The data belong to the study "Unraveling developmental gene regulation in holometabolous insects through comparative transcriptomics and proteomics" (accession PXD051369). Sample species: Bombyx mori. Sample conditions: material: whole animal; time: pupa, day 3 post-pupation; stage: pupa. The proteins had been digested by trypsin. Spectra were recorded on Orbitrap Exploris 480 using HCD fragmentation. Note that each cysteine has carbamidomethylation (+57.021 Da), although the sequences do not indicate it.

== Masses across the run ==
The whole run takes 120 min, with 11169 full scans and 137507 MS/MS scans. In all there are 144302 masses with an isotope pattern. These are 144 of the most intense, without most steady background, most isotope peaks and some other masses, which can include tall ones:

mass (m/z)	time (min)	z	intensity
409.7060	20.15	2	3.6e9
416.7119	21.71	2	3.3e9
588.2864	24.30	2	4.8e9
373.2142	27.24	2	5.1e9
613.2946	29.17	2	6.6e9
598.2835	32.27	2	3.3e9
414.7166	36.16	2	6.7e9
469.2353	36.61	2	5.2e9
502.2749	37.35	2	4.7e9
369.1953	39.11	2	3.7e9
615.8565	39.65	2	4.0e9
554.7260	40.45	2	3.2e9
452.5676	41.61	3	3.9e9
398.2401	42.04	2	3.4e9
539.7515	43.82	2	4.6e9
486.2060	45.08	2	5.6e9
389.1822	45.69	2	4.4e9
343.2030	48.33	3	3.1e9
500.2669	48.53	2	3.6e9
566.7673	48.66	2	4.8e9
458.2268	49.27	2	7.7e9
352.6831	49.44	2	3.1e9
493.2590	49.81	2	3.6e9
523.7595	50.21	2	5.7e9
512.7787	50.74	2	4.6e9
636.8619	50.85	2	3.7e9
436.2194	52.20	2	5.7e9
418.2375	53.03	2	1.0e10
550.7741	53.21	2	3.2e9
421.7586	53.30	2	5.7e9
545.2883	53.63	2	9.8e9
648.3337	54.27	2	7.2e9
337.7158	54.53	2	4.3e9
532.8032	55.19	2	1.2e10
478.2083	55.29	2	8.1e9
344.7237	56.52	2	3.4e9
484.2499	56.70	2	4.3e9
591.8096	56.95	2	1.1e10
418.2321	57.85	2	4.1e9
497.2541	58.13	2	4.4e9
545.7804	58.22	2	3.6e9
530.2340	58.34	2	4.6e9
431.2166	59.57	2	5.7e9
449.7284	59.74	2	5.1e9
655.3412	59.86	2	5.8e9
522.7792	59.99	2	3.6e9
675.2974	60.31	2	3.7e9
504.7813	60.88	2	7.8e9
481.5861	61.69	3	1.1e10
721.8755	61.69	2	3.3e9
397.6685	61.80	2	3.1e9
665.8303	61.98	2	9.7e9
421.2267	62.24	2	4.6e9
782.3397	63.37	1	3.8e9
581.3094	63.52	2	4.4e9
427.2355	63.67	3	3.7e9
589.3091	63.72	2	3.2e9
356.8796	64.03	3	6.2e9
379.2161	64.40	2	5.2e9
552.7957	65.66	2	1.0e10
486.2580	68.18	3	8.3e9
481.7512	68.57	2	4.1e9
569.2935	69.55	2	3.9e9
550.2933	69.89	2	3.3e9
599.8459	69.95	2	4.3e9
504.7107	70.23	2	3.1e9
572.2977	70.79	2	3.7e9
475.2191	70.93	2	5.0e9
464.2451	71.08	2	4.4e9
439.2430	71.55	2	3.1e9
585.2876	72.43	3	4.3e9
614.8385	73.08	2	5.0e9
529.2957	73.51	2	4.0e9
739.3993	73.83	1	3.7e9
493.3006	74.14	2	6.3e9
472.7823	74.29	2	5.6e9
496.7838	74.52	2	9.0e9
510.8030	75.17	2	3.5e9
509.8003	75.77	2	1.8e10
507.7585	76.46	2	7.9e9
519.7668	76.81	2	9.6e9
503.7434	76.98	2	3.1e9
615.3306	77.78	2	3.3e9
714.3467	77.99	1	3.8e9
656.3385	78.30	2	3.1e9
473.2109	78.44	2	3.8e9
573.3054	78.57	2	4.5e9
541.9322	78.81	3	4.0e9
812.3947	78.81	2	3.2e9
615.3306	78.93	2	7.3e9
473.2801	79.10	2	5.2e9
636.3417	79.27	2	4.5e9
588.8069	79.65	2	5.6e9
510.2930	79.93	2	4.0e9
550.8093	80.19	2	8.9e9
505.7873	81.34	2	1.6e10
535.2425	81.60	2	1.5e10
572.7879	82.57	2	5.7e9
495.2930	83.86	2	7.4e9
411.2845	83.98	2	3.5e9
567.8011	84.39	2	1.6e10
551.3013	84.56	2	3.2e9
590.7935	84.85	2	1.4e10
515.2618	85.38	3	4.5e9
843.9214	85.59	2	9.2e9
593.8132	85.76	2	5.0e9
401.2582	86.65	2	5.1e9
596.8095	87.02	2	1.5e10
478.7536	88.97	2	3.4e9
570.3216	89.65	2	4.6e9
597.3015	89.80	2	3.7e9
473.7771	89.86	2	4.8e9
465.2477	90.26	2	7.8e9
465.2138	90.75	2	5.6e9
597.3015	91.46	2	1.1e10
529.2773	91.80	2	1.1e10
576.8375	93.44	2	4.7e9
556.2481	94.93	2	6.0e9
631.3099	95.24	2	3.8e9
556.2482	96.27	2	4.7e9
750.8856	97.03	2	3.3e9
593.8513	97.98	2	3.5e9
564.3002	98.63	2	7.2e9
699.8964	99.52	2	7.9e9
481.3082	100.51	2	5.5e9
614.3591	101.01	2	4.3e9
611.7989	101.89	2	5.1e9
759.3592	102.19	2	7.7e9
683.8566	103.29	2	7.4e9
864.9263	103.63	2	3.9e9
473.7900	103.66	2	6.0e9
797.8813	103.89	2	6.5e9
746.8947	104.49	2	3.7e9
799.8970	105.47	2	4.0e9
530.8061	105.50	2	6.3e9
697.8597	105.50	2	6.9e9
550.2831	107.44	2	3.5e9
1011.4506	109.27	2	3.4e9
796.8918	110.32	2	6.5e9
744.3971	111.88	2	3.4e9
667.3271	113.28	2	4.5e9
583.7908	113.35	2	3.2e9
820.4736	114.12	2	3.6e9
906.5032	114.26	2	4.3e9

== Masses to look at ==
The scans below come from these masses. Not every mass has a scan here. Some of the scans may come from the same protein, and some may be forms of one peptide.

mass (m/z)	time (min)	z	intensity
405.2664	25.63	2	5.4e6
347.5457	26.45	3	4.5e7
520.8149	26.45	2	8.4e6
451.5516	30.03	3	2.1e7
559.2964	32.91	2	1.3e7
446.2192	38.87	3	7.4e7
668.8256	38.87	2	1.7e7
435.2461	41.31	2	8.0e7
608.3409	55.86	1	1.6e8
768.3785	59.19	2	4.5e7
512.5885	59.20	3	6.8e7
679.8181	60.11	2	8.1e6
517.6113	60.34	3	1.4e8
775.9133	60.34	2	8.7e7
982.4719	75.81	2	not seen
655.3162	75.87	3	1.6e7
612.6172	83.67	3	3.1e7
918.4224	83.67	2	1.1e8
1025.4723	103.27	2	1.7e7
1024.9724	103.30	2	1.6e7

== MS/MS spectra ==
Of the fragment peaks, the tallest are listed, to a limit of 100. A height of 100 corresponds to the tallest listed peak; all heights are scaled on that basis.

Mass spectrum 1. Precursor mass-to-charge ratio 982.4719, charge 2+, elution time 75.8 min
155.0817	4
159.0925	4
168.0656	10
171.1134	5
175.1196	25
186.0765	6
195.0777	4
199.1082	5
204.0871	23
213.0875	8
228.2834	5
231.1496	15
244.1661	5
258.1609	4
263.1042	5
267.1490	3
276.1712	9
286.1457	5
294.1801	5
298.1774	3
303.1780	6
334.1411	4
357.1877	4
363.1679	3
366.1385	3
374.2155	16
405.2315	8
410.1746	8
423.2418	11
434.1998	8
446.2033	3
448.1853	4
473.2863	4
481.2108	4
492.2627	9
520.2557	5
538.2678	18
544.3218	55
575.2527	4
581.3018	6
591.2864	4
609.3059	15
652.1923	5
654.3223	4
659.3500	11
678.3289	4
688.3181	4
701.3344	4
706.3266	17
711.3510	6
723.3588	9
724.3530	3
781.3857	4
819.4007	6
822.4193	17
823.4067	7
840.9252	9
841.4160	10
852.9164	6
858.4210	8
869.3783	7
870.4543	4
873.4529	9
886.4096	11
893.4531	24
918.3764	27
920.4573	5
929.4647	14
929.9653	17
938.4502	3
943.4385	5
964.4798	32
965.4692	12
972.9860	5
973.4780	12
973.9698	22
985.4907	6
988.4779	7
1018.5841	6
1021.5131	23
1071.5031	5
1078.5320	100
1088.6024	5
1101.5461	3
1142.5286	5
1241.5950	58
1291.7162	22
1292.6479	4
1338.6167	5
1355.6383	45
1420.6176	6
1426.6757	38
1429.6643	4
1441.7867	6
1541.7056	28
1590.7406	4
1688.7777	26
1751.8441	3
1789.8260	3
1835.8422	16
ID: KFFDANYGGAAYDAVAQR (99%)
Peak annotations: 1078.5320: y11, 1241.5950: y12, 544.3218: y5, 1355.6383: y13, 1426.6757: y14, 964.4798: y9, 1541.7056: y15, 1688.7777: y16, 175.1196: y1, 893.4531: y8, 1021.5131: y10, 973.9698: prec-NH3++, 538.2678: b4, 822.4193: y7, 706.3266: b6-NH3, 1835.8422: y17, 374.2155: y3, 609.3059: b5, 973.4780: prec-H2O++, 659.3500: y6, 886.4096: b7, 423.2418: b3, 276.1712: b2, 723.3588: b6, 405.2315: b3-H2O, 410.1746: internal-FFD, 858.4210: a7, 869.3783: b7-NH3, 303.1780: y2, 1420.6176: b13, 1338.6167: y13-NH3, 1071.5031: b10, 520.2557: b4-H2O, 263.1042: internal-FD, 1142.5286: b11, 171.1134: internal-AV, 943.4385: b8, 481.2108: internal-FFDA, 357.1877: y3-NH3, 591.2864: b5-H2O, 678.3289: y13++, 334.1411: internal-FDA, 448.1853: internal-FDAN, 258.1609: b2-H2O, 473.2863: y4, 1590.7406: b15, 363.1679: internal-GAAY, 1789.8260: b17

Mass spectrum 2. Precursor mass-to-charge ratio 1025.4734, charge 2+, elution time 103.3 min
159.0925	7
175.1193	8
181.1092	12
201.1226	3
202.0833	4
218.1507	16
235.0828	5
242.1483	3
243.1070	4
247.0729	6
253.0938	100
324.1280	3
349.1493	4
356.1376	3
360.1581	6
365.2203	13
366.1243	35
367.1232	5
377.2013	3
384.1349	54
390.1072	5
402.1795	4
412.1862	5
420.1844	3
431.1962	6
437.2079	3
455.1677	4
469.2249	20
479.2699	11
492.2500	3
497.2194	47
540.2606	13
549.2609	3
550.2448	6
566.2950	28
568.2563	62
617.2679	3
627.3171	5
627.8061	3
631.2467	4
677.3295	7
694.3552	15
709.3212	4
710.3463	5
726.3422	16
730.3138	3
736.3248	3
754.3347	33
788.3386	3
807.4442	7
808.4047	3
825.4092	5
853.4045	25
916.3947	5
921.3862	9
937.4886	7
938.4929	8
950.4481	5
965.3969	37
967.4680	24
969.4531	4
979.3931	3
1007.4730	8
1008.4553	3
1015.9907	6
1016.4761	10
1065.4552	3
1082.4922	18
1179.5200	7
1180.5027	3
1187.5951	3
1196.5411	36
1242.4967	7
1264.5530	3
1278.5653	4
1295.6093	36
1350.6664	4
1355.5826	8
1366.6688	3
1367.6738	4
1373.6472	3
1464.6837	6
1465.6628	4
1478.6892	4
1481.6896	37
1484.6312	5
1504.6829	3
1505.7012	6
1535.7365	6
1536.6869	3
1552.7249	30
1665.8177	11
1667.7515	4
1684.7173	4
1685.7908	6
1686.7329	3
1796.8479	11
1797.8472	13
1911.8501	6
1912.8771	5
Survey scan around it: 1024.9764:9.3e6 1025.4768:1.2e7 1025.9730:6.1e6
ID: HDMLAWVNDCLQSNFAK as its M+1 isotope (99%)
Peak annotations: 253.0938: b2, 568.2563: b5, 384.1349: b3, 497.2194: b4, 1481.6896: y12, 1295.6093: y11, 1196.5411: y10, 366.1243: b3-H2O, 754.3347: b6, 1552.7249: y13, 566.2950: y5, 853.4045: b7, 967.4680: y8, 469.2249: a4, 726.3422: a6, 218.1507: y2, 694.3552: y6, 540.2606: a5, 365.2203: y3, 1797.8472: y15 M+1, 1665.8177: y14, 1796.8479: y15, 1355.5826: b11, 1179.5200: y10-NH3, 807.4442: y7, 159.0925: imm W, 677.3295: y6-NH3, 1242.4967: b10, 360.1581: internal-DML, 431.1962: internal-DMLA, 550.2448: b5-H2O, 916.3947: b15++, 390.1072: internal-NDC, 825.4092: a7, 235.0828: b2-H2O, 950.4481: y8-NH3, 202.0833: internal-SN, 349.1493: internal-SNF, 402.1795: internal-CLQ, 1684.7173: b14, 242.1483: internal-LQ, 356.1376: a3, 1065.4552: b9-NH3, 736.3248: b6-H2O, 201.1226: y2-NH3, 549.2609: y5-NH3

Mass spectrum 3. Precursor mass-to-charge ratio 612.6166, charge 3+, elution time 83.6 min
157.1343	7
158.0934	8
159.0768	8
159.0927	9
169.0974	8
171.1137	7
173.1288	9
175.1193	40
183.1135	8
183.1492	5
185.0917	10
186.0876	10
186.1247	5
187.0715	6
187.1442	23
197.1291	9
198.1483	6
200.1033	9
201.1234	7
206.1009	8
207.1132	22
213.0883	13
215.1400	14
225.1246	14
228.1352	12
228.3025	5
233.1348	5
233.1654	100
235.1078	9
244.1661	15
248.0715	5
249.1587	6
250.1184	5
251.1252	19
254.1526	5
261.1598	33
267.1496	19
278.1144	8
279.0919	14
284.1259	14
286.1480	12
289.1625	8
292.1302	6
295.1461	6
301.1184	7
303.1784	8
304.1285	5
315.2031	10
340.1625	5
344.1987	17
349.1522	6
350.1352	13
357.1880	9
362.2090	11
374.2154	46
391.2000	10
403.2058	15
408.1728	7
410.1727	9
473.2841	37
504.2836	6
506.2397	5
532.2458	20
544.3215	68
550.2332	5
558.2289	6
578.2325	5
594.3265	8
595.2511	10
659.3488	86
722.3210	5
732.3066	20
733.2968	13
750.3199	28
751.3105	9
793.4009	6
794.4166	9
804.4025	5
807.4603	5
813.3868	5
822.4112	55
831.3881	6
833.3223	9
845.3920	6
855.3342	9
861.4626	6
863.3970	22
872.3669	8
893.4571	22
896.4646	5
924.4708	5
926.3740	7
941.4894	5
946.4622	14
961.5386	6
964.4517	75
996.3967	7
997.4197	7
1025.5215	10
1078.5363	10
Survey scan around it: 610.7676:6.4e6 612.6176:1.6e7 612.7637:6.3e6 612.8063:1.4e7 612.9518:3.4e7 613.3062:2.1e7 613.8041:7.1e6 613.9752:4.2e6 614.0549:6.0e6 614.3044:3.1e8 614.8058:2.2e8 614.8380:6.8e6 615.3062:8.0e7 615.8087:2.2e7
Against scan 1, the neutral mass is about 128.10 Da lighter. The peaks in common include that scan's y2, y3, y4, y5, y6, y7, y8 and y11. Shifted by that mass: that scan's b3 to 295.1461 (b2 here), b4 to 410.1727 (b3 here), b6 to 595.2511 (b5 here).
ID: FFDANYGGAAYDAVAQR (99%)
Peak annotations: 659.3488: y6, 544.3215: y5, 822.4112: y7, 374.2154: y3, 175.1193: y1, 473.2841: y4, 893.4571: y8, 267.1496: a2, 350.1352: internal-AYD, 286.1480: y2-NH3, 1078.5363: y11, 595.2511: b5, 186.0876: internal-GGA, 357.1880: y3-NH3, 855.3342: b8-NH3, 410.1727: b3, 200.1033: internal-GAA, 303.1784: y2, 872.3669: b8, 158.0934: y1-NH3, 278.1144: internal-YGG, 926.3740: b9-NH3, 295.1461: b2, 349.1522: internal-ANY, 578.2325: b5-NH3, 804.4025: y7-H2O

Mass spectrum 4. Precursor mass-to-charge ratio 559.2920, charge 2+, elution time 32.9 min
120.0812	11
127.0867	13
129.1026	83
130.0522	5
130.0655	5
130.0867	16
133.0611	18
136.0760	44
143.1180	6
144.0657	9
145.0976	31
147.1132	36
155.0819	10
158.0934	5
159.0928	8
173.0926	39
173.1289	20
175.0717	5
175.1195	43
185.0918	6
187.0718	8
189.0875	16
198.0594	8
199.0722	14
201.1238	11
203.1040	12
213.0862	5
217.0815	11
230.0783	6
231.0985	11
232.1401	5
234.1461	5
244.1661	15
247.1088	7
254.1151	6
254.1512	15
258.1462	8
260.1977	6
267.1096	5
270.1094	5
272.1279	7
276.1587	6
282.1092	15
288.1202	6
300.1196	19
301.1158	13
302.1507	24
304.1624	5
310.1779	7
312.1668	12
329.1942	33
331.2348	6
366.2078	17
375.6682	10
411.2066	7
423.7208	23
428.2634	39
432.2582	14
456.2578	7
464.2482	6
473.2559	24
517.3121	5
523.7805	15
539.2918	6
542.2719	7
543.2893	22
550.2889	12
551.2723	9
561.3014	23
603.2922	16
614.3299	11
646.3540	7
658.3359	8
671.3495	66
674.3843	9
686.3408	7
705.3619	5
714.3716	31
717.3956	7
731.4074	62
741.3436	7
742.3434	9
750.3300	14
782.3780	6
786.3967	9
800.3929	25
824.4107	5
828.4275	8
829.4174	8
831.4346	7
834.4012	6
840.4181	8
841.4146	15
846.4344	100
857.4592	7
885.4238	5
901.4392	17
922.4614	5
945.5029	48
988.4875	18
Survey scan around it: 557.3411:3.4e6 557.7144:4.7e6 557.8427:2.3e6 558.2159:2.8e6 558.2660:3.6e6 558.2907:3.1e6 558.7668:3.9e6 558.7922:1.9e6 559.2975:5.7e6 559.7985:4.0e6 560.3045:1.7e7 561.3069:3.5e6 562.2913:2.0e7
ID: ATVDGLEKER (90%)
Peak annotations: 846.4344: y7, 731.4074: y6, 945.5029: y8, 175.1195: y1, 173.0926: b2, 145.0976: a2, 473.2559: y8++, 561.3014: y4, 423.7208: y7++, 543.2893: y4-H2O, 366.2078: y6++, 523.7805: y9++, 244.1661: a3, 254.1512: b3-H2O, 432.2582: y3, 550.2889: prec-H2O++, 155.0819: b2-H2O, 674.3843: y5, 828.4275: y7-H2O, 686.3408: b7, 464.2482: y8-H2O++, 158.0934: y1-NH3, 304.1624: y2
Further peaks fit a co-eluting peptide: DTTEGADVPGR, 2+, precursor 559.26. Ions: 217.0815: b2, 232.1401: y2, 329.1942: y3, 428.2634: y4, 614.3299: y6, 671.3495: y7, 800.3929: y8, 901.4392: y9

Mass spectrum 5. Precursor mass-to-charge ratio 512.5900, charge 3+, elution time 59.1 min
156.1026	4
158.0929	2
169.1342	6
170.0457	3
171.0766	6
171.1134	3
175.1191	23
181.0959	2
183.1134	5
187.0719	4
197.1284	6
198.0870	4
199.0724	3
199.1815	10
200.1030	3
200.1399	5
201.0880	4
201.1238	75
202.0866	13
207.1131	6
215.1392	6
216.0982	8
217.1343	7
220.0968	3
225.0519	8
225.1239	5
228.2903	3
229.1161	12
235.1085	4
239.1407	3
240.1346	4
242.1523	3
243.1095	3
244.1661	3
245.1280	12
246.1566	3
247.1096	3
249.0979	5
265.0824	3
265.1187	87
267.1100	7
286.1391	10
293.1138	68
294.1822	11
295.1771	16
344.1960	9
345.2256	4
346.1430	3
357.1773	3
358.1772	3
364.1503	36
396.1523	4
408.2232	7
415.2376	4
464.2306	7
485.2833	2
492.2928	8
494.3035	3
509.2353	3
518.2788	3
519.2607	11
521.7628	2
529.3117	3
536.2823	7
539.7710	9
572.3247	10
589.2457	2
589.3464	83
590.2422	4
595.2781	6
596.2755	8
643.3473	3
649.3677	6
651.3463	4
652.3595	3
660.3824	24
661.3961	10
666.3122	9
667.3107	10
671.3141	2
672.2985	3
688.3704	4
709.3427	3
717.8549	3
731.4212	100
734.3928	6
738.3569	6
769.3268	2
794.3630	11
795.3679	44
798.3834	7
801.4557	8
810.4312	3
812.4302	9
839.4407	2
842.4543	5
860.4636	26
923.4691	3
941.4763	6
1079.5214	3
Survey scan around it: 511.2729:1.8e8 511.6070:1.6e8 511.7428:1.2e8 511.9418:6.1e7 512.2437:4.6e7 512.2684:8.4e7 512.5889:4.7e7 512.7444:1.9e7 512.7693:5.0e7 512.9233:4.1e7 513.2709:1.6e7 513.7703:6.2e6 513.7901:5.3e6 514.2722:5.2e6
ID: TNLEHEYIQNFK (90%)
Peak annotations: 519.2607: y4-NH3, 294.1822: y2, 539.7710: y8++, 812.4302: y6, 216.0982: b2, 536.2823: y4, 408.2232: y3, 649.3677: y5, 595.2781: b5, 941.4763: y7, 198.0870: b2-H2O, 717.8549: y11++, 923.4691: y7-H2O, 199.0724: b2-NH3, 709.3427: y11-NH3++
Further peaks fit a co-eluting peptide: YEAAPFVAR, 2+, precursor 512.27. Ions: 175.1191: y1, 246.1566: y2, 293.1138: b2, 345.2256: y3, 364.1503: b3, 492.2928: y4, 589.3464: y5, 660.3824: y6, 731.4212: y7, 860.4636: y8

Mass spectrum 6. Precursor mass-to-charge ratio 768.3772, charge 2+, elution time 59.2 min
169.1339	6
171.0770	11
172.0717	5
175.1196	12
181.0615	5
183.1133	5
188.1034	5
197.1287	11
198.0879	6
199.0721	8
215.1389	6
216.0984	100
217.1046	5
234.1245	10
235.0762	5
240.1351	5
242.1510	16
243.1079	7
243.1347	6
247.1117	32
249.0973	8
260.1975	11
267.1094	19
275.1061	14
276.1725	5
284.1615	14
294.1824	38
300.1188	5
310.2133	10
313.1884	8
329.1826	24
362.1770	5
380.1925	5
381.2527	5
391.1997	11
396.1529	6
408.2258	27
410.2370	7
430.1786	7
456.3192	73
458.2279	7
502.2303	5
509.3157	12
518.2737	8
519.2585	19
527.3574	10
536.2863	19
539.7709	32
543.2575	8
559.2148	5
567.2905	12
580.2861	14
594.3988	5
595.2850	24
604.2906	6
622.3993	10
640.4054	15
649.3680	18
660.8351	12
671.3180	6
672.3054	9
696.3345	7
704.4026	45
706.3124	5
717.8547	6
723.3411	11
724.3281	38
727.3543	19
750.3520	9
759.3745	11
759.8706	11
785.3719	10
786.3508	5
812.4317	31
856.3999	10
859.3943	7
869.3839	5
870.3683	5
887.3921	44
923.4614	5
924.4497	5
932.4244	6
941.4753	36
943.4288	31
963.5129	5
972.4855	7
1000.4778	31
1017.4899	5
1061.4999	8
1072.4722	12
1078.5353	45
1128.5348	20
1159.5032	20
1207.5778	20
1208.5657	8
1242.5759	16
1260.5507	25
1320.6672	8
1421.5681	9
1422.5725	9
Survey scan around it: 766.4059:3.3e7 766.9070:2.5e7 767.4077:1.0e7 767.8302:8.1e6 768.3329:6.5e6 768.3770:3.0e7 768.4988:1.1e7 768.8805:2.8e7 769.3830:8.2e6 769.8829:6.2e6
The same neutral mass as scan 5, in a different charge state and at about the same time. The peaks in common include scan 5's y2, y3, y4, y5, y6, y7, y8++ and y11++.
ID: TNLEHEYIQNFK (99%)
Peak annotations: 216.0984: b2, 1078.5353: y8, 887.3921: b7, 724.3281: b6, 294.1824: y2, 941.4753: y7, 539.7709: y8++, 812.4317: y6, 1000.4778: b8, 408.2258: y3, 329.1826: b3, 595.2850: b5, 1128.5348: b9, 1207.5778: y9, 519.2585: y4-NH3, 267.1094: internal-EH, 536.2863: y4, 649.3680: y5, 242.1510: internal-IQ, 1242.5759: b10, 660.8351: y10++, 567.2905: a5, 759.8706: prec-NH3++, 759.3745: prec-H2O++, 391.1997: y3-NH3, 1061.4999: y8-NH3, 249.0973: internal-EH-H2O, 518.2737: y4-H2O, 1320.6672: y10, 199.0721: b2-NH3, 543.2575: internal-HEYI, 243.1079: internal-QN, 859.3943: a7, 458.2279: b4, 696.3345: a6, 972.4855: a8, 604.2906: y9++, 198.0879: b2-H2O, 215.1389: internal-LE-CO, 717.8547: y11++, 243.1347: internal-LE, 396.1529: internal-EHE, 870.3683: b7-NH3, 188.1034: a2, 923.4614: y7-H2O, 276.1725: y2-H2O, 706.3124: b6-H2O, 559.2148: internal-EHEY, 869.3839: b7-H2O, 380.1925: internal-LEH, 924.4497: y7-NH3

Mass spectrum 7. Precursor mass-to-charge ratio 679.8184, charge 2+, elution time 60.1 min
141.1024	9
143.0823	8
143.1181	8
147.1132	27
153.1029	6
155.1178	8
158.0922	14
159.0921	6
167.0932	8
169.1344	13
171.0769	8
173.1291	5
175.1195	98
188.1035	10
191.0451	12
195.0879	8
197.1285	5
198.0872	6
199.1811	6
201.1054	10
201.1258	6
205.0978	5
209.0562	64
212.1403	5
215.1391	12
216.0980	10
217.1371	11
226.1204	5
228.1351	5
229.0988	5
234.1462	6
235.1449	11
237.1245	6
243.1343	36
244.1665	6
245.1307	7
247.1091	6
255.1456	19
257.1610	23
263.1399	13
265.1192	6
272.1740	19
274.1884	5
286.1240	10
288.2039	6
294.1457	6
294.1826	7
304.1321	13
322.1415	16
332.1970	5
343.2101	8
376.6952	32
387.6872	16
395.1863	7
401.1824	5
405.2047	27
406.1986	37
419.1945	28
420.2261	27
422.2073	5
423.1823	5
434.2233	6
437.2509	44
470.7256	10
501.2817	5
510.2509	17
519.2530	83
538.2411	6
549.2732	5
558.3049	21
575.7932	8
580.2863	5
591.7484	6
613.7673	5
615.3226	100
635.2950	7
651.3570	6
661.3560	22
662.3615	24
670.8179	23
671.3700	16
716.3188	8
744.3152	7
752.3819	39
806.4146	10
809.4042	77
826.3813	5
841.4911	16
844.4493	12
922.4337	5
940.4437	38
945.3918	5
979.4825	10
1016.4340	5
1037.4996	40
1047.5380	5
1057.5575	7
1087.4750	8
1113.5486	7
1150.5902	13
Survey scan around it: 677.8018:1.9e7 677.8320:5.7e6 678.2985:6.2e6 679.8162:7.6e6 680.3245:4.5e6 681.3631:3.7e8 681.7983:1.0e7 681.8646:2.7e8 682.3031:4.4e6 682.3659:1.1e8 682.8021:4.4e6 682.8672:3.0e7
ID: EGLPMGHGGSAAPR + a sodium ion in place of a proton (+21.982 Da) (site open) (90%)
Peak annotations: 615.3226: y7, 175.1195: y1, 519.2530: y11++, 809.4042: y9, 209.0562: b2, 1037.4996: y11, 752.3819: y8, 940.4437: y10, 376.6952: y8++, 419.1945: b4, 405.2047: y9++, 670.8179: prec-H2O++, 558.3049: y6, 255.1456: y2-NH3, 272.1740: y2, 510.2509: y11-H2O++, 322.1415: b3, 158.0922: y1-NH3, 1150.5902: y12, 304.1321: b3-H2O, 191.0451: b2-H2O, 470.7256: y10++, 286.1240: internal-PMG, 216.0980: internal-GSA, 167.0932: internal-GH-CO, 716.3188: a7, 575.7932: y12++, 143.0823: internal-AA, 343.2101: y3, 195.0879: internal-GH, 1087.4750: b12, 744.3152: b7, 198.0872: internal-GSA-H2O, 294.1457: a3, 922.4337: y10-H2O, 423.1823: internal-PMGH, 501.2817: y5, 1016.4340: b11, 401.1824: b4-H2O, 945.3918: b10

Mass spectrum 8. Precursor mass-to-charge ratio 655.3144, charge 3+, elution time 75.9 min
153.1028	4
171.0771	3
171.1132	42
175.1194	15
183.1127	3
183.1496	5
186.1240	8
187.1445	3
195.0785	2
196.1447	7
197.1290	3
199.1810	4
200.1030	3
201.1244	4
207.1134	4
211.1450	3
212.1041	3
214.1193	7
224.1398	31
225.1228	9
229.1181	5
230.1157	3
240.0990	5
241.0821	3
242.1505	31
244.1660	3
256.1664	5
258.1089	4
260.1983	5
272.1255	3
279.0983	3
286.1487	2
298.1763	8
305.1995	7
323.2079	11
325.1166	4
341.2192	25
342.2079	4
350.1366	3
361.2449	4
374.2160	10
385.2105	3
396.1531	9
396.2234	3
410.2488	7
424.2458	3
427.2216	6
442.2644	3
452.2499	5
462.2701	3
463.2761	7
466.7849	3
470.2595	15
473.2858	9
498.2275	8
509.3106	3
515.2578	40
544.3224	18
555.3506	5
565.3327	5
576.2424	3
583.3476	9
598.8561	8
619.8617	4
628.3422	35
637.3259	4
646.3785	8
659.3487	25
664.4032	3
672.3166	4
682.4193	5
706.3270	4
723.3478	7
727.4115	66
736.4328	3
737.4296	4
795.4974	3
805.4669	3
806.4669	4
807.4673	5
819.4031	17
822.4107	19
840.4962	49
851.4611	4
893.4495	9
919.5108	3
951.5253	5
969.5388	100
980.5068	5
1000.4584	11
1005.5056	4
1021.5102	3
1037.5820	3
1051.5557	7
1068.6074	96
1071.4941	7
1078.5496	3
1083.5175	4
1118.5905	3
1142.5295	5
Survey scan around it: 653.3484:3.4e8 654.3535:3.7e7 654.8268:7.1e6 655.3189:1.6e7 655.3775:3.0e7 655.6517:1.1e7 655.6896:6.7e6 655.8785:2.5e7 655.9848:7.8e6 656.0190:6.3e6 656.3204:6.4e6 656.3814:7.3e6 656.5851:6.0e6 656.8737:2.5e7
Same neutral mass as scan 1, in a different charge state and at about the same time. Recurring here: that scan's y1, y3, y4, y5, y6, y7, y8 and y10.
ID: KFFDANYGGAAYDAVAQR (90%)
Peak annotations: 659.3487: y6, 822.4107: y7, 544.3224: y5, 175.1194: y1, 1000.4584: b9, 374.2160: y3, 893.4495: y8, 473.2858: y4, 1071.4941: b10, 723.3478: b6, 1142.5295: b11, 706.3270: b6-NH3, 1021.5102: y10, 286.1487: y2-NH3

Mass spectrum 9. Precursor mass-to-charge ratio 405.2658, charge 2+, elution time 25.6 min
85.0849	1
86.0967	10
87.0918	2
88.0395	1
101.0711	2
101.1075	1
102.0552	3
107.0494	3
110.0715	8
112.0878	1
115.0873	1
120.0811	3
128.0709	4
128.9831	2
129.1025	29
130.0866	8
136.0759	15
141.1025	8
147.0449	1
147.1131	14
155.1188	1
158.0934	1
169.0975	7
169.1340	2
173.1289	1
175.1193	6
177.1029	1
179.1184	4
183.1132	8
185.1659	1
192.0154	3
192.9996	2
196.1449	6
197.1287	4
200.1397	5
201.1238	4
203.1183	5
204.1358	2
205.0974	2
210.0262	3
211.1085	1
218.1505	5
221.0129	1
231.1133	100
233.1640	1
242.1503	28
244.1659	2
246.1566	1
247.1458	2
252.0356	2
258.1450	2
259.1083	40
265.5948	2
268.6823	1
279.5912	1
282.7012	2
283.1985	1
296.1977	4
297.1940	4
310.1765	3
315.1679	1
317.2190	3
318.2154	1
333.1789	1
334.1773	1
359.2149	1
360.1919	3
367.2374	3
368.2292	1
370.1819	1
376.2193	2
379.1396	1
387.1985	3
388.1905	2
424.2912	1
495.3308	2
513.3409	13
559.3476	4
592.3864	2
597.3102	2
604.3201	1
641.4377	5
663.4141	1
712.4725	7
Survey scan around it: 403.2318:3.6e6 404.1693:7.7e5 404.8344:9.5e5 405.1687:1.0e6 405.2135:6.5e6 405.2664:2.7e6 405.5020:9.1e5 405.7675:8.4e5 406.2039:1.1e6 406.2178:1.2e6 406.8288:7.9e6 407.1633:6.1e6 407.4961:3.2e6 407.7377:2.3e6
ID: KPVAPVAK (85%)
Peak annotations: 129.1025: y1-H2O, 147.1131: y1, 130.0866: y1-NH3, 218.1505: y2, 200.1397: y2-H2O, 201.1238: y2-NH3, 317.2190: y3, 592.3864: b6, 101.1075: a1, 663.4141: b7

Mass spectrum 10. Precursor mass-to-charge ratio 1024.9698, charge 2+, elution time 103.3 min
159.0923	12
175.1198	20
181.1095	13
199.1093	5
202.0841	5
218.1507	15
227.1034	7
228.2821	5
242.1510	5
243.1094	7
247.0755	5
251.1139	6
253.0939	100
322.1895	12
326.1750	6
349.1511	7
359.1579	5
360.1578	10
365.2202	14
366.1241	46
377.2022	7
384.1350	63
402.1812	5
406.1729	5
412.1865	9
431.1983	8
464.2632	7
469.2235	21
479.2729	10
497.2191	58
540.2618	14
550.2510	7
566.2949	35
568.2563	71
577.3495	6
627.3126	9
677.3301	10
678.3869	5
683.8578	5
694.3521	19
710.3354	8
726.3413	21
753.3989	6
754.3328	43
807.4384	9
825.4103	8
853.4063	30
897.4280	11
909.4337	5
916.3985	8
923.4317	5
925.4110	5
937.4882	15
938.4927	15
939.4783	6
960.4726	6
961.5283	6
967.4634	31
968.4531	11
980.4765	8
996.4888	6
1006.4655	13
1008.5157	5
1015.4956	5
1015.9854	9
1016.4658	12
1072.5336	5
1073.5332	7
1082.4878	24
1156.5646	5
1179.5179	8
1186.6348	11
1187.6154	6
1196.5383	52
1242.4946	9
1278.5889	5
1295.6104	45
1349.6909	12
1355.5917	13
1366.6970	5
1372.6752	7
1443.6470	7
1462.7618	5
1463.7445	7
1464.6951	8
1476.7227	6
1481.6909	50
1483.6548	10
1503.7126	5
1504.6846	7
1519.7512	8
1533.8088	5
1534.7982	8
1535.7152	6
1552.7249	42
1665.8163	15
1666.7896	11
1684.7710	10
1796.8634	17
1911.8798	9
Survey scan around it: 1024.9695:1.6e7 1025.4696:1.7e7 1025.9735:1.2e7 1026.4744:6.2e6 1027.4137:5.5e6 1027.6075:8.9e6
ID: HDMLAWVNDCLQSNFAK (99%)
Peak annotations: 253.0939: b2, 568.2563: b5, 384.1350: b3, 497.2191: b4, 1196.5383: y10, 1481.6909: y12, 366.1241: b3-H2O, 1295.6104: y11, 754.3328: b6, 1552.7249: y13, 566.2949: y5, 853.4063: b7, 469.2235: a4, 726.3413: a6, 694.3521: y6, 1796.8634: y15, 1665.8163: y14, 218.1507: y2, 540.2618: a5, 365.2202: y3, 1355.5917: b11, 159.0923: imm W, 1016.4658: prec-NH3++, 677.3301: y6-NH3, 1483.6548: b12, 360.1578: internal-DML, 807.4384: y7, 1911.8798: y16, 825.4103: a7, 1179.5179: y10-NH3, 916.3985: b15++, 431.1983: internal-DMLA, 349.1511: internal-SNF, 550.2510: b5-H2O, 1278.5889: y11-NH3, 247.0755: internal-DM, 202.0841: internal-SN, 242.1510: internal-LQ, 402.1812: internal-CLQ

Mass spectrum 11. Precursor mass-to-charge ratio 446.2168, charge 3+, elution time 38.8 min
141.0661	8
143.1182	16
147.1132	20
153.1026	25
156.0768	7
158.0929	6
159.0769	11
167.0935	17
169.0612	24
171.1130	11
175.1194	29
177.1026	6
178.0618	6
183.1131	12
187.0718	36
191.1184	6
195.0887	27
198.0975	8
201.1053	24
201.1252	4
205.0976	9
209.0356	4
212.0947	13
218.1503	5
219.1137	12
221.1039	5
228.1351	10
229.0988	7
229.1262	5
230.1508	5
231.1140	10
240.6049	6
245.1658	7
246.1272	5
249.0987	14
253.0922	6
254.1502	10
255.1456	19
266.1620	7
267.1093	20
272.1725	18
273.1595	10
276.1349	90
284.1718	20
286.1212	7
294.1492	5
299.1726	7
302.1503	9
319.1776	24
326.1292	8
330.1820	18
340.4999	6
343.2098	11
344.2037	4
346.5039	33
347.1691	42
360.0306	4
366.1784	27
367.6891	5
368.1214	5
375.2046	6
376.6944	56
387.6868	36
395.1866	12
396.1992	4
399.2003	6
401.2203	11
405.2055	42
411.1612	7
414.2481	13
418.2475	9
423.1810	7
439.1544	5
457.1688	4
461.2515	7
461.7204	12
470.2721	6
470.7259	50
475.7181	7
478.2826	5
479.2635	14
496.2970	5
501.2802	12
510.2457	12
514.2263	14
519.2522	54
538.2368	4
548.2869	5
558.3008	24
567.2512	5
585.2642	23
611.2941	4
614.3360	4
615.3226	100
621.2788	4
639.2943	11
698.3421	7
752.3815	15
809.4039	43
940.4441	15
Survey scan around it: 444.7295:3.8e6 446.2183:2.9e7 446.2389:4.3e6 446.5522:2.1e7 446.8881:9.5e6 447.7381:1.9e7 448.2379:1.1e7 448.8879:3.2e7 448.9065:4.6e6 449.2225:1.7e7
Relative to scan 7, the neutral mass is about 21.99 Da lighter. Shared peaks include that scan's y7, y8, y8++, y9, y9++, y10, y10++ and y11++.
ID: EGLPMGHGGSAAPR (90%)
Peak annotations: 615.3226: y7, 376.6944: y8++, 519.2522: y11++, 470.7259: y10++, 809.4039: y9, 405.2055: y9++, 187.0718: b2, 346.5039: y11+++, 175.1194: y1, 195.0887: internal-GH, 201.1053: internal-PM-CO, 558.3008: y6, 169.0612: b2-H2O, 255.1456: y2-NH3, 272.1725: y2, 167.0935: internal-GH-CO, 143.1182: internal-GL-CO, 752.3815: y8, 940.4441: y10, 414.2481: y4, 461.7204: y10-H2O++, 501.2802: y5, 159.0769: a2, 343.2098: y3, 171.1130: internal-GL, 326.1292: internal-MGH, 229.0988: internal-PM, 286.1212: internal-PMG, 423.1810: internal-PMGH, 158.0929: y1-NH3, 367.6891: y8-H2O++, 396.1992: y9-H2O++

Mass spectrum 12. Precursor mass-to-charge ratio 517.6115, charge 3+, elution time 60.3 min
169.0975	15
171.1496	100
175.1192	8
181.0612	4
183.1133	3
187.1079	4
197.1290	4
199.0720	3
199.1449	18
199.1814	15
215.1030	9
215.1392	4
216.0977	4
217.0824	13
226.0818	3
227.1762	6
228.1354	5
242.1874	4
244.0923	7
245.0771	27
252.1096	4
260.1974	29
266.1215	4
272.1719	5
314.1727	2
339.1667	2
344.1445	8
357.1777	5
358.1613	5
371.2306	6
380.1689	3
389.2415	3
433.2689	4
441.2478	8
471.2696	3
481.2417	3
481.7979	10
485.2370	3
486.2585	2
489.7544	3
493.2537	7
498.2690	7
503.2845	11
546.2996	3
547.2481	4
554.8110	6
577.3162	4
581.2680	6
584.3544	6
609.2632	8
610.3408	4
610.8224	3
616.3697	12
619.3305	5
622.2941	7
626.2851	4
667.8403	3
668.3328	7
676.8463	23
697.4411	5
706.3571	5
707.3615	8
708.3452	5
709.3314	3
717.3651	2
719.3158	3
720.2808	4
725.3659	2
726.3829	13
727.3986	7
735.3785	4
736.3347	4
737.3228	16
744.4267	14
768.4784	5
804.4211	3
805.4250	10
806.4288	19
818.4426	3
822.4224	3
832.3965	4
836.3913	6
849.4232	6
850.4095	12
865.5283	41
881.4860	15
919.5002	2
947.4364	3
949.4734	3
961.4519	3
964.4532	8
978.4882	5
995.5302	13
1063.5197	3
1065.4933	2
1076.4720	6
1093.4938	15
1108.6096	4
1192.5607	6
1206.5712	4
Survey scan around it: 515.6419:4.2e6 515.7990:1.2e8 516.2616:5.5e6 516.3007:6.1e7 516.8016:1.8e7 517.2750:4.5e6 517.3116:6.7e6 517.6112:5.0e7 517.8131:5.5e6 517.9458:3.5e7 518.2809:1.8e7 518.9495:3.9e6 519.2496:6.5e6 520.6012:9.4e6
ID: VVDELNHQINELK (99%)
Peak annotations: 171.1496: a2, 260.1974: y2, 245.0771: internal-DE, 676.8463: y11++, 199.1449: b2, 881.4860: y7, 744.4267: y6, 995.5302: y8, 217.0824: internal-DE-CO, 726.3829: y12++, 616.3697: y5, 503.2845: y4, 215.1030: internal-VD, 344.1445: internal-VDE, 441.2478: y7++, 727.3986: y6-NH3, 668.3328: y11-NH3++, 498.2690: y8++, 244.0923: internal-NE, 493.2537: internal-LNHQ, 371.2306: y3-H2O, 554.8110: y9++, 619.3305: y10++, 358.1613: internal-DEL, 357.1777: internal-ELN, 228.1354: internal-LN, 187.1079: internal-VD-CO, 252.1096: internal-NH, 242.1874: y2-H2O, 1108.6096: y9, 216.0977: internal-NE-CO, 389.2415: y3, 546.2996: y9-NH3++, 380.1689: internal-NHQ, 489.7544: y8-NH3++, 610.8224: y10-NH3++, 226.0818: internal-NE-H2O, 485.2370: internal-QINE, 667.8403: y11-H2O++, 314.1727: b3, 339.1667: internal-ELN-H2O, 486.2585: y4-NH3

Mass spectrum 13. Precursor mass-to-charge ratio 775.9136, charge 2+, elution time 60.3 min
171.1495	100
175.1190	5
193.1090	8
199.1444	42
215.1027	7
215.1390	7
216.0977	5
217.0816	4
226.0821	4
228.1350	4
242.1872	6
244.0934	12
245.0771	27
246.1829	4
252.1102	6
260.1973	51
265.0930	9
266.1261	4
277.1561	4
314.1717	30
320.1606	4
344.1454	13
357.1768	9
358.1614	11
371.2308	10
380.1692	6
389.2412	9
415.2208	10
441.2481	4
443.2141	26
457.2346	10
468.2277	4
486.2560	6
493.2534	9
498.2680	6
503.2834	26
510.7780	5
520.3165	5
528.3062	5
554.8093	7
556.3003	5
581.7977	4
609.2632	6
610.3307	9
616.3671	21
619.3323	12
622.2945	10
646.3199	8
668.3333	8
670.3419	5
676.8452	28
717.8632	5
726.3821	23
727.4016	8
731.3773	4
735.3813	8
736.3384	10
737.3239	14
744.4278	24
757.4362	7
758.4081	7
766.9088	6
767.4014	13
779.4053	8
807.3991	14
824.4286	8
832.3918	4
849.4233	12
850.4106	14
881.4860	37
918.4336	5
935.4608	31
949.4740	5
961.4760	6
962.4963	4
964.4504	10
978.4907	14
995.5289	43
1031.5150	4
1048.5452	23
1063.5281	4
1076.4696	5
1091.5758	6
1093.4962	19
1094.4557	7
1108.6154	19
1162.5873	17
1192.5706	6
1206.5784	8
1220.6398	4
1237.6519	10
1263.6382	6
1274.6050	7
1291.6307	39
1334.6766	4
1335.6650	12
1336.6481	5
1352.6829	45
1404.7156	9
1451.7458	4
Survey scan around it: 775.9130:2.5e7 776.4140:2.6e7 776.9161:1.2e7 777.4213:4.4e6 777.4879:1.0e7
Same neutral mass as scan 12, at another charge and at about the same time. Recurring here: that scan's y7++, y8, y8++, y9, y9++, y10++, y11++ and y12++.
ID: VVDELNHQINELK (99%)
Peak annotations: 171.1495: a2, 260.1973: y2, 1352.6829: y11, 995.5289: y8, 199.1444: b2, 1291.6307: b11, 881.4860: y7, 935.4608: b8, 314.1717: b3, 676.8452: y11++, 245.0771: internal-DE, 503.2834: y4, 443.2141: b4, 744.4278: y6, 726.3821: y12++, 1048.5452: b9, 616.3671: y5, 1108.6154: y9, 1162.5873: b10, 807.3991: b7, 767.4014: prec-NH3++, 344.1454: internal-VDE, 244.0934: internal-NE, 1335.6650: y11-NH3, 619.3323: y10++, 358.1614: internal-DEL, 371.2308: y3-H2O, 1237.6519: y10, 415.2208: a4, 1404.7156: b12, 610.3307: y10-H2O++, 493.2534: internal-LNHQ, 389.2412: y3, 357.1768: internal-ELN, 727.4016: y6-NH3, 779.4053: a7, 668.3333: y11-NH3++, 646.3199: b11++, 1274.6050: b11-NH3, 554.8093: y9++, 215.1027: internal-VD, 242.1872: y2-H2O, 1263.6382: a11, 380.1692: internal-NHQ, 766.9088: prec-H2O++, 498.2680: y8++, 486.2560: y4-NH3, 252.1102: internal-NH, 528.3062: a5, 717.8632: y12-NH3++, 670.3419: b6, 918.4336: b8-NH3, 556.3003: b5, 216.0977: internal-NE-CO, 228.1350: internal-LN, 266.1261: internal-HQ, 441.2481: y7++, 217.0816: internal-DE-CO, 1220.6398: y10-NH3, 1451.7458: y12, 581.7977: b10++, 1334.6766: y11-H2O, 1031.5150: b9-NH3, 226.0821: internal-NE-H2O

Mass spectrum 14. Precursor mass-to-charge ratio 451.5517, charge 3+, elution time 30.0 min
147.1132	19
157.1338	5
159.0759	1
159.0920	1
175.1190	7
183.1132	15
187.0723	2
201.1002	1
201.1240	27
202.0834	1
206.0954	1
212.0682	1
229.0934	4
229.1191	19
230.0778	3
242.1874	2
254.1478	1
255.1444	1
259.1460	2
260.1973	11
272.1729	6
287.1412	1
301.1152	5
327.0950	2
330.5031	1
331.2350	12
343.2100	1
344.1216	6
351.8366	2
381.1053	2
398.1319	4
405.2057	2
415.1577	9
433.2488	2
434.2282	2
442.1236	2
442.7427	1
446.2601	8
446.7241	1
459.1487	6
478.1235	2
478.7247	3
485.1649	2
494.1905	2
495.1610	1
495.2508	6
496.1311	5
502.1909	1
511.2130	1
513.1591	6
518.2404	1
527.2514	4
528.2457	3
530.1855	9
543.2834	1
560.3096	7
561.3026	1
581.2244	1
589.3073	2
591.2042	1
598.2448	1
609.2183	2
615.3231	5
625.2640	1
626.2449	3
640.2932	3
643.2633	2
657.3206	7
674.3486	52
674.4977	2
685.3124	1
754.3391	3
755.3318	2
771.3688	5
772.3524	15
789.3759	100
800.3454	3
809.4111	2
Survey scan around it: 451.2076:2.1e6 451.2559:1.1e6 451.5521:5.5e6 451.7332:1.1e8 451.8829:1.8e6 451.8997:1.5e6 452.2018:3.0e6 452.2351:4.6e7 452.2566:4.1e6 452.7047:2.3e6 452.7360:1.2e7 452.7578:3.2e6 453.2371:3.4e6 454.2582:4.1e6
Relative to scan 11, this peptide measures about 16.00 Da heavier. The peaks in common include scan 11's b2, y1, y2, y3, y7, y9 and y9++. Moved by the same mass, divided by the ion's charge: scan 11's y10++ to 478.7247, y11++ to 527.2514, y11+++ to 351.8366.
ID: EGLPM(ox)GHGGSAAPR (90%)
Peak annotations: 175.1190: y1, 272.1729: y2, 495.2508: y11-CH4SO++, 615.3231: y7, 527.2514: y11++, 478.7247: y10++, 809.4111: y9, 351.8366: y11+++, 187.0723: b2, 405.2057: y9++, 446.7241: y10-CH4SO++, 343.2100: y3, 159.0759: a2, 255.1444: y2-NH3, 518.2404: y11-H2O++
Further peaks fit a co-eluting peptide: LDNNDALK, 2+, precursor 451.73. Ions: 147.1132: y1, 229.1191: b2, 260.1973: y2, 331.2350: y3, 446.2601: y4, 560.3096: y5, 674.3486: y6, 789.3759: y7

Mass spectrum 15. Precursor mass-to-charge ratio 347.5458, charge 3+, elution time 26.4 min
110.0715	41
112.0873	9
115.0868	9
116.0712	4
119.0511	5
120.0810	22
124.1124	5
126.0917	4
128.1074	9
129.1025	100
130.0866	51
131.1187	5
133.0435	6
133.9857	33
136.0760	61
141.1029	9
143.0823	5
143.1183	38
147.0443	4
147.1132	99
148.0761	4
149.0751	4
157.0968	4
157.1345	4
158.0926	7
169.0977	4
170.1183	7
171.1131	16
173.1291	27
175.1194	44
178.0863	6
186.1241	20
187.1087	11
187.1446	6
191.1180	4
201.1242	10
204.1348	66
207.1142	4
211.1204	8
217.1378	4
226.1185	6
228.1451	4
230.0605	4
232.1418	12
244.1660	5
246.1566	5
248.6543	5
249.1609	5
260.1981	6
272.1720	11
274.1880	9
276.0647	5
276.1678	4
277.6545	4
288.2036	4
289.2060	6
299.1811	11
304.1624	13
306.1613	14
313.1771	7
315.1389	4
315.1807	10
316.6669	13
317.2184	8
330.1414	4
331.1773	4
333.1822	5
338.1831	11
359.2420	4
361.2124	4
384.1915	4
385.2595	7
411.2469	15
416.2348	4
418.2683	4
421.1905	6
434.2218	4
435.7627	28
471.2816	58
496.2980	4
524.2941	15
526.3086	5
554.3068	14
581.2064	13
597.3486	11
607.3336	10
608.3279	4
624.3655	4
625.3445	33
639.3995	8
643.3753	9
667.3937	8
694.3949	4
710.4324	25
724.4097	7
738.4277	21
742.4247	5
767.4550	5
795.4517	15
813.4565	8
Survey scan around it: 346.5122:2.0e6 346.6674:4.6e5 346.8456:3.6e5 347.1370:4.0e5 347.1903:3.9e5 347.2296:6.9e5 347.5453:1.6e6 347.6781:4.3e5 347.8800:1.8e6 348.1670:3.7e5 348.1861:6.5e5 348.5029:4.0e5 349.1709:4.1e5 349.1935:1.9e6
ID: VAARPQTIGK (99%)
Peak annotations: 129.1025: y1-H2O, 147.1132: y1, 204.1348: y2, 471.2816: y9++, 130.0866: y1-NH3, 143.1183: a2, 435.7627: y8++, 186.1241: y2-H2O, 171.1131: b2, 187.1087: y2-NH3, 299.1811: internal-AAR, 201.1242: y4-NH3++, 112.0873: imm R-NH3, 643.3753: y6, 317.2184: y3, 724.4097: b7, 191.1180: b4-NH3++, 418.2683: y4

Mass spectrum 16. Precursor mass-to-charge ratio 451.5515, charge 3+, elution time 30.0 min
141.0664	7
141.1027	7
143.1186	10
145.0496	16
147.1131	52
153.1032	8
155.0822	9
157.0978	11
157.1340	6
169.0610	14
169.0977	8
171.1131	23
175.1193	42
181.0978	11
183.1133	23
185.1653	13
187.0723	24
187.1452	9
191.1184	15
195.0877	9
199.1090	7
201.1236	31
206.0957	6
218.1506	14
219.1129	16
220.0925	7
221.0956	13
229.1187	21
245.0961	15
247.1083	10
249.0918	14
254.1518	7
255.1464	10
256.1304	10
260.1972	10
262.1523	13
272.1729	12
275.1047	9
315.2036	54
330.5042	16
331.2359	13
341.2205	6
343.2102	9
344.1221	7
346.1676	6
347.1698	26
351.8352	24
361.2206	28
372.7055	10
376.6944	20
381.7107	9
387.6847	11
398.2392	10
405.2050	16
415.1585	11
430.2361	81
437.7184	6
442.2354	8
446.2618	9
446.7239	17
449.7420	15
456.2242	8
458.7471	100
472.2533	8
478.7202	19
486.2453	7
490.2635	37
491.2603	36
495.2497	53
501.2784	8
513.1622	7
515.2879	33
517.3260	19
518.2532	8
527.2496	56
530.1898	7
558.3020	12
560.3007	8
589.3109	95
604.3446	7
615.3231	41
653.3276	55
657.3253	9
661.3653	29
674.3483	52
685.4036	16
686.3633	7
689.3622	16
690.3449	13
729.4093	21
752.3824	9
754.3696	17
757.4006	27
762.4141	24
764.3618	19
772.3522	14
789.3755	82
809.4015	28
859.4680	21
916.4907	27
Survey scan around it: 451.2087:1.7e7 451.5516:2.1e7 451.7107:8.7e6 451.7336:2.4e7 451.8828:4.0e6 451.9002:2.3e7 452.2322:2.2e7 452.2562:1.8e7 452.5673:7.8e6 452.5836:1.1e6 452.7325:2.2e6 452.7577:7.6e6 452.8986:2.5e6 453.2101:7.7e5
The same precursor as scan 14 and at about the same time. Recurring here: scan 14's y2, y3, y7, y9, y9++, y10++, y11++ and y11+++.
ID: EGLPM(ox)GHGGSAAPR (98%)
Peak annotations: 527.2496: y11++, 495.2497: y11-CH4SO++, 175.1193: y1, 615.3231: y7, 809.4015: y9, 187.0723: b2, 351.8352: y11+++, 376.6944: y8++, 478.7202: y10++, 446.7239: y10-CH4SO++, 405.2050: y9++, 169.0610: b2-H2O, 272.1729: y2, 558.3020: y6, 255.1464: y2-NH3, 343.2102: y3, 752.3824: y8, 501.2784: y5
Further peaks fit a co-eluting peptide: AFVRDPAK, 2+, precursor 452.26. Ions: 147.1131: y1, 218.1506: y2, 219.1129: b2, 315.2036: y3, 589.3109: b5, 685.4036: y6, 686.3633: b6, 757.4006: b7

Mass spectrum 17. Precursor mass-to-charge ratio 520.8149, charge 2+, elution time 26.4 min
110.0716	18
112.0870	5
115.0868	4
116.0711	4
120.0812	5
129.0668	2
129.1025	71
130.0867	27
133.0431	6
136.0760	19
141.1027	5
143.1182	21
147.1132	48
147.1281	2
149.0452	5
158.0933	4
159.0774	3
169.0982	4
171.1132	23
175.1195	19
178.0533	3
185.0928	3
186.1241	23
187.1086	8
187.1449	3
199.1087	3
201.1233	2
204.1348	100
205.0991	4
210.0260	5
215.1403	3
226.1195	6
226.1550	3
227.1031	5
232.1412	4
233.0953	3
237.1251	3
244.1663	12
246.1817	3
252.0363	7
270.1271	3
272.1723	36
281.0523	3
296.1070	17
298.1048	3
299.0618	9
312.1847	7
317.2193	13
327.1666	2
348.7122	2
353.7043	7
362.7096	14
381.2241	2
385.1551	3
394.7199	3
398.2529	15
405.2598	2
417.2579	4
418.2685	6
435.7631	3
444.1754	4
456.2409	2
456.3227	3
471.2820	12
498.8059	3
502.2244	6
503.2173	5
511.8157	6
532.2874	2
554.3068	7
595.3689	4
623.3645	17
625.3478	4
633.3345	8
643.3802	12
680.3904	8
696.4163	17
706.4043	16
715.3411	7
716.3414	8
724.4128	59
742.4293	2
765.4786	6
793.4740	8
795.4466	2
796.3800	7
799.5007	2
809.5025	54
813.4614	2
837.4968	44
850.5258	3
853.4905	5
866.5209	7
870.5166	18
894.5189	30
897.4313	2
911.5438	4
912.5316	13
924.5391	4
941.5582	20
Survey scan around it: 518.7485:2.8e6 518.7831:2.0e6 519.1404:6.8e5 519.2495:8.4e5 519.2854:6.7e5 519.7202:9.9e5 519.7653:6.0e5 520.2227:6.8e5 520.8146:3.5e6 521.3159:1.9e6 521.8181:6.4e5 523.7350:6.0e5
The same neutral mass as scan 15, in a different charge state and at about the same time. Shared peaks include that scan's b7, y1, y2, y3, y4, y6, y8++ and y9++.
ID: VAARPQTIGK (99%)
Peak annotations: 204.1348: y2, 129.1025: y1-H2O, 724.4128: b7, 809.5025: a8, 147.1132: y1, 837.4968: b8, 894.5189: b9, 130.0867: y1-NH3, 171.1132: b2, 186.1241: y2-H2O, 143.1182: a2, 941.5582: y9, 870.5166: y8, 623.3645: b6, 696.4163: a7, 706.4043: b7-H2O, 398.2529: b4, 362.7096: b7++, 317.2193: y3, 471.2820: y9++, 643.3802: y6, 187.1086: y2-NH3, 312.1847: b6++, 866.5209: a9, 353.7043: b7-H2O++, 511.8157: prec-H2O++, 418.2685: y4, 226.1195: internal-PQ, 112.0870: imm R-NH3, 853.4905: y8-NH3, 595.3689: a6, 215.1403: internal-TI, 187.1449: internal-TI-CO, 435.7631: y8++, 381.2241: b4-NH3, 327.1666: internal-PQT

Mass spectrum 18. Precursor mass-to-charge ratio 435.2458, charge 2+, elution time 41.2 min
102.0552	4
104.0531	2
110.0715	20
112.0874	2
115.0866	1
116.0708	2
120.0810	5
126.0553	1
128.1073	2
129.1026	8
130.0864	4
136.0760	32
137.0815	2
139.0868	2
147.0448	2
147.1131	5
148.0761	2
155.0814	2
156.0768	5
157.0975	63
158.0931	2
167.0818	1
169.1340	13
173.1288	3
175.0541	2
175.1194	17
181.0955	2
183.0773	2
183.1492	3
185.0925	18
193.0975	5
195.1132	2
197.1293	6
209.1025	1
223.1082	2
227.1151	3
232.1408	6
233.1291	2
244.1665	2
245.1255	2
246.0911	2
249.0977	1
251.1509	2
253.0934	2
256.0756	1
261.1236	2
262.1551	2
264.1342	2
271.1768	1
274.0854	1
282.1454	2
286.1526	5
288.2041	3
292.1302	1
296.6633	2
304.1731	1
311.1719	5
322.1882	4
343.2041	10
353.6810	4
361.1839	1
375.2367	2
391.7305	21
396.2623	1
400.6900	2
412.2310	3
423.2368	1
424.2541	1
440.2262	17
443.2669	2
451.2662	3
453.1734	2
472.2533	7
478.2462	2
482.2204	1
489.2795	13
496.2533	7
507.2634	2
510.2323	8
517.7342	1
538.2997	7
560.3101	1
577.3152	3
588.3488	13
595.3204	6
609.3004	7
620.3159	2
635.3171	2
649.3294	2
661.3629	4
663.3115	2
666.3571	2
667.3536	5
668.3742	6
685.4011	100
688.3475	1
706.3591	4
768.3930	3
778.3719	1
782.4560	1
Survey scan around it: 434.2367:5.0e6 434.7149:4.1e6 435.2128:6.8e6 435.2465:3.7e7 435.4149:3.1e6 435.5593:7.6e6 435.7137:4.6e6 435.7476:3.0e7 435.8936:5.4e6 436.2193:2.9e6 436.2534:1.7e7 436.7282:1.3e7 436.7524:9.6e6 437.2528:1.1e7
ID: SPPVNLSR (99%)
Peak annotations: 685.4011: y6, 157.0975: a2, 391.7305: y7++, 185.0925: b2, 175.1194: y1, 169.1340: internal-PV-CO, 489.2795: y4, 588.3488: y5, 343.2041: y6++, 472.2533: y4-NH3, 668.3742: y6-NH3, 197.1293: internal-PV, 311.1719: internal-PVN, 375.2367: y3, 112.0874: imm R-NH3, 282.1454: b3, 158.0931: y1-NH3, 264.1342: b3-H2O, 262.1551: y2, 195.1132: internal-PP, 245.1255: y2-NH3, 424.2541: internal-PVNL, 167.0818: b2-H2O, 782.4560: y7

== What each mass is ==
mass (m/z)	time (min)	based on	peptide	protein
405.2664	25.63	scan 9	KPVAPVAK	Microtubule-associated protein RP/EB family member 1 (A0A8R2DNP2)
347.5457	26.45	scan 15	VAARPQTIGK	Microtubule-associated protein RP/EB family member 1 (A0A8R2DNP2)
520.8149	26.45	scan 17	VAARPQTIGK	Microtubule-associated protein RP/EB family member 1 (A0A8R2DNP2)
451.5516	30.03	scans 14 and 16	EGLPM(ox)GHGGSAAPR	Microtubule-associated protein RP/EB family member 1 (A0A8R2DNP2)
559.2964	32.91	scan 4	ATVDGLEKER	Microtubule-associated protein RP/EB family member 1 (A0A8R2DNP2)
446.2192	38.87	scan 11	EGLPMGHGGSAAPR	Microtubule-associated protein RP/EB family member 1 (A0A8R2DNP2)
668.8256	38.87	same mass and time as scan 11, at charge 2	EGLPMGHGGSAAPR	Microtubule-associated protein RP/EB family member 1 (A0A8R2DNP2)
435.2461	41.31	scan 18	SPPVNLSR	Microtubule-associated protein RP/EB family member 1 (A0A8R2DNP2)
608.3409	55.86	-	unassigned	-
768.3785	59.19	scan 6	TNLEHEYIQNFK	Microtubule-associated protein RP/EB family member 1 (A0A8R2DNP2)
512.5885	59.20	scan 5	TNLEHEYIQNFK	Microtubule-associated protein RP/EB family member 1 (A0A8R2DNP2)
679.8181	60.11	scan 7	EGLPMGHGGSAAPR, carrying a sodium ion in place of a proton (+21.982 Da) at an undetermined site	Microtubule-associated protein RP/EB family member 1 (A0A8R2DNP2)
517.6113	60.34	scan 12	VVDELNHQINELK	Microtubule-associated protein RP/EB family member 1 (A0A8R2DNP2)
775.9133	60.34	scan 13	VVDELNHQINELK	Microtubule-associated protein RP/EB family member 1 (A0A8R2DNP2)
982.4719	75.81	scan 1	KFFDANYGGAAYDAVAQR	Microtubule-associated protein RP/EB family member 1 (A0A8R2DNP2)
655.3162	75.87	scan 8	KFFDANYGGAAYDAVAQR	Microtubule-associated protein RP/EB family member 1 (A0A8R2DNP2)
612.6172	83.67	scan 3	FFDANYGGAAYDAVAQR	Microtubule-associated protein RP/EB family member 1 (A0A8R2DNP2)
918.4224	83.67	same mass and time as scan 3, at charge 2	FFDANYGGAAYDAVAQR	Microtubule-associated protein RP/EB family member 1 (A0A8R2DNP2)
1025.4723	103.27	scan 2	HDMLAWVNDCLQSNFAK as its M+1 isotope	Microtubule-associated protein RP/EB family member 1 (A0A8R2DNP2)
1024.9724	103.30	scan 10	HDMLAWVNDCLQSNFAK	Microtubule-associated protein RP/EB family member 1 (A0A8R2DNP2)

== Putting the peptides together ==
- Scans 1, 2, 3, 4, 5, 6, 7, 8, 9, 10, 11, 12, 13, 14, 15, 16, 17 and 18: 10 peptides of Microtubule-associated protein RP/EB family member 1 (693103, A0A8R2DNP2). These scans cover residues 18-34, 65-76, 113-144, 150-167, 174-181 and 192-214 of its 278 residues.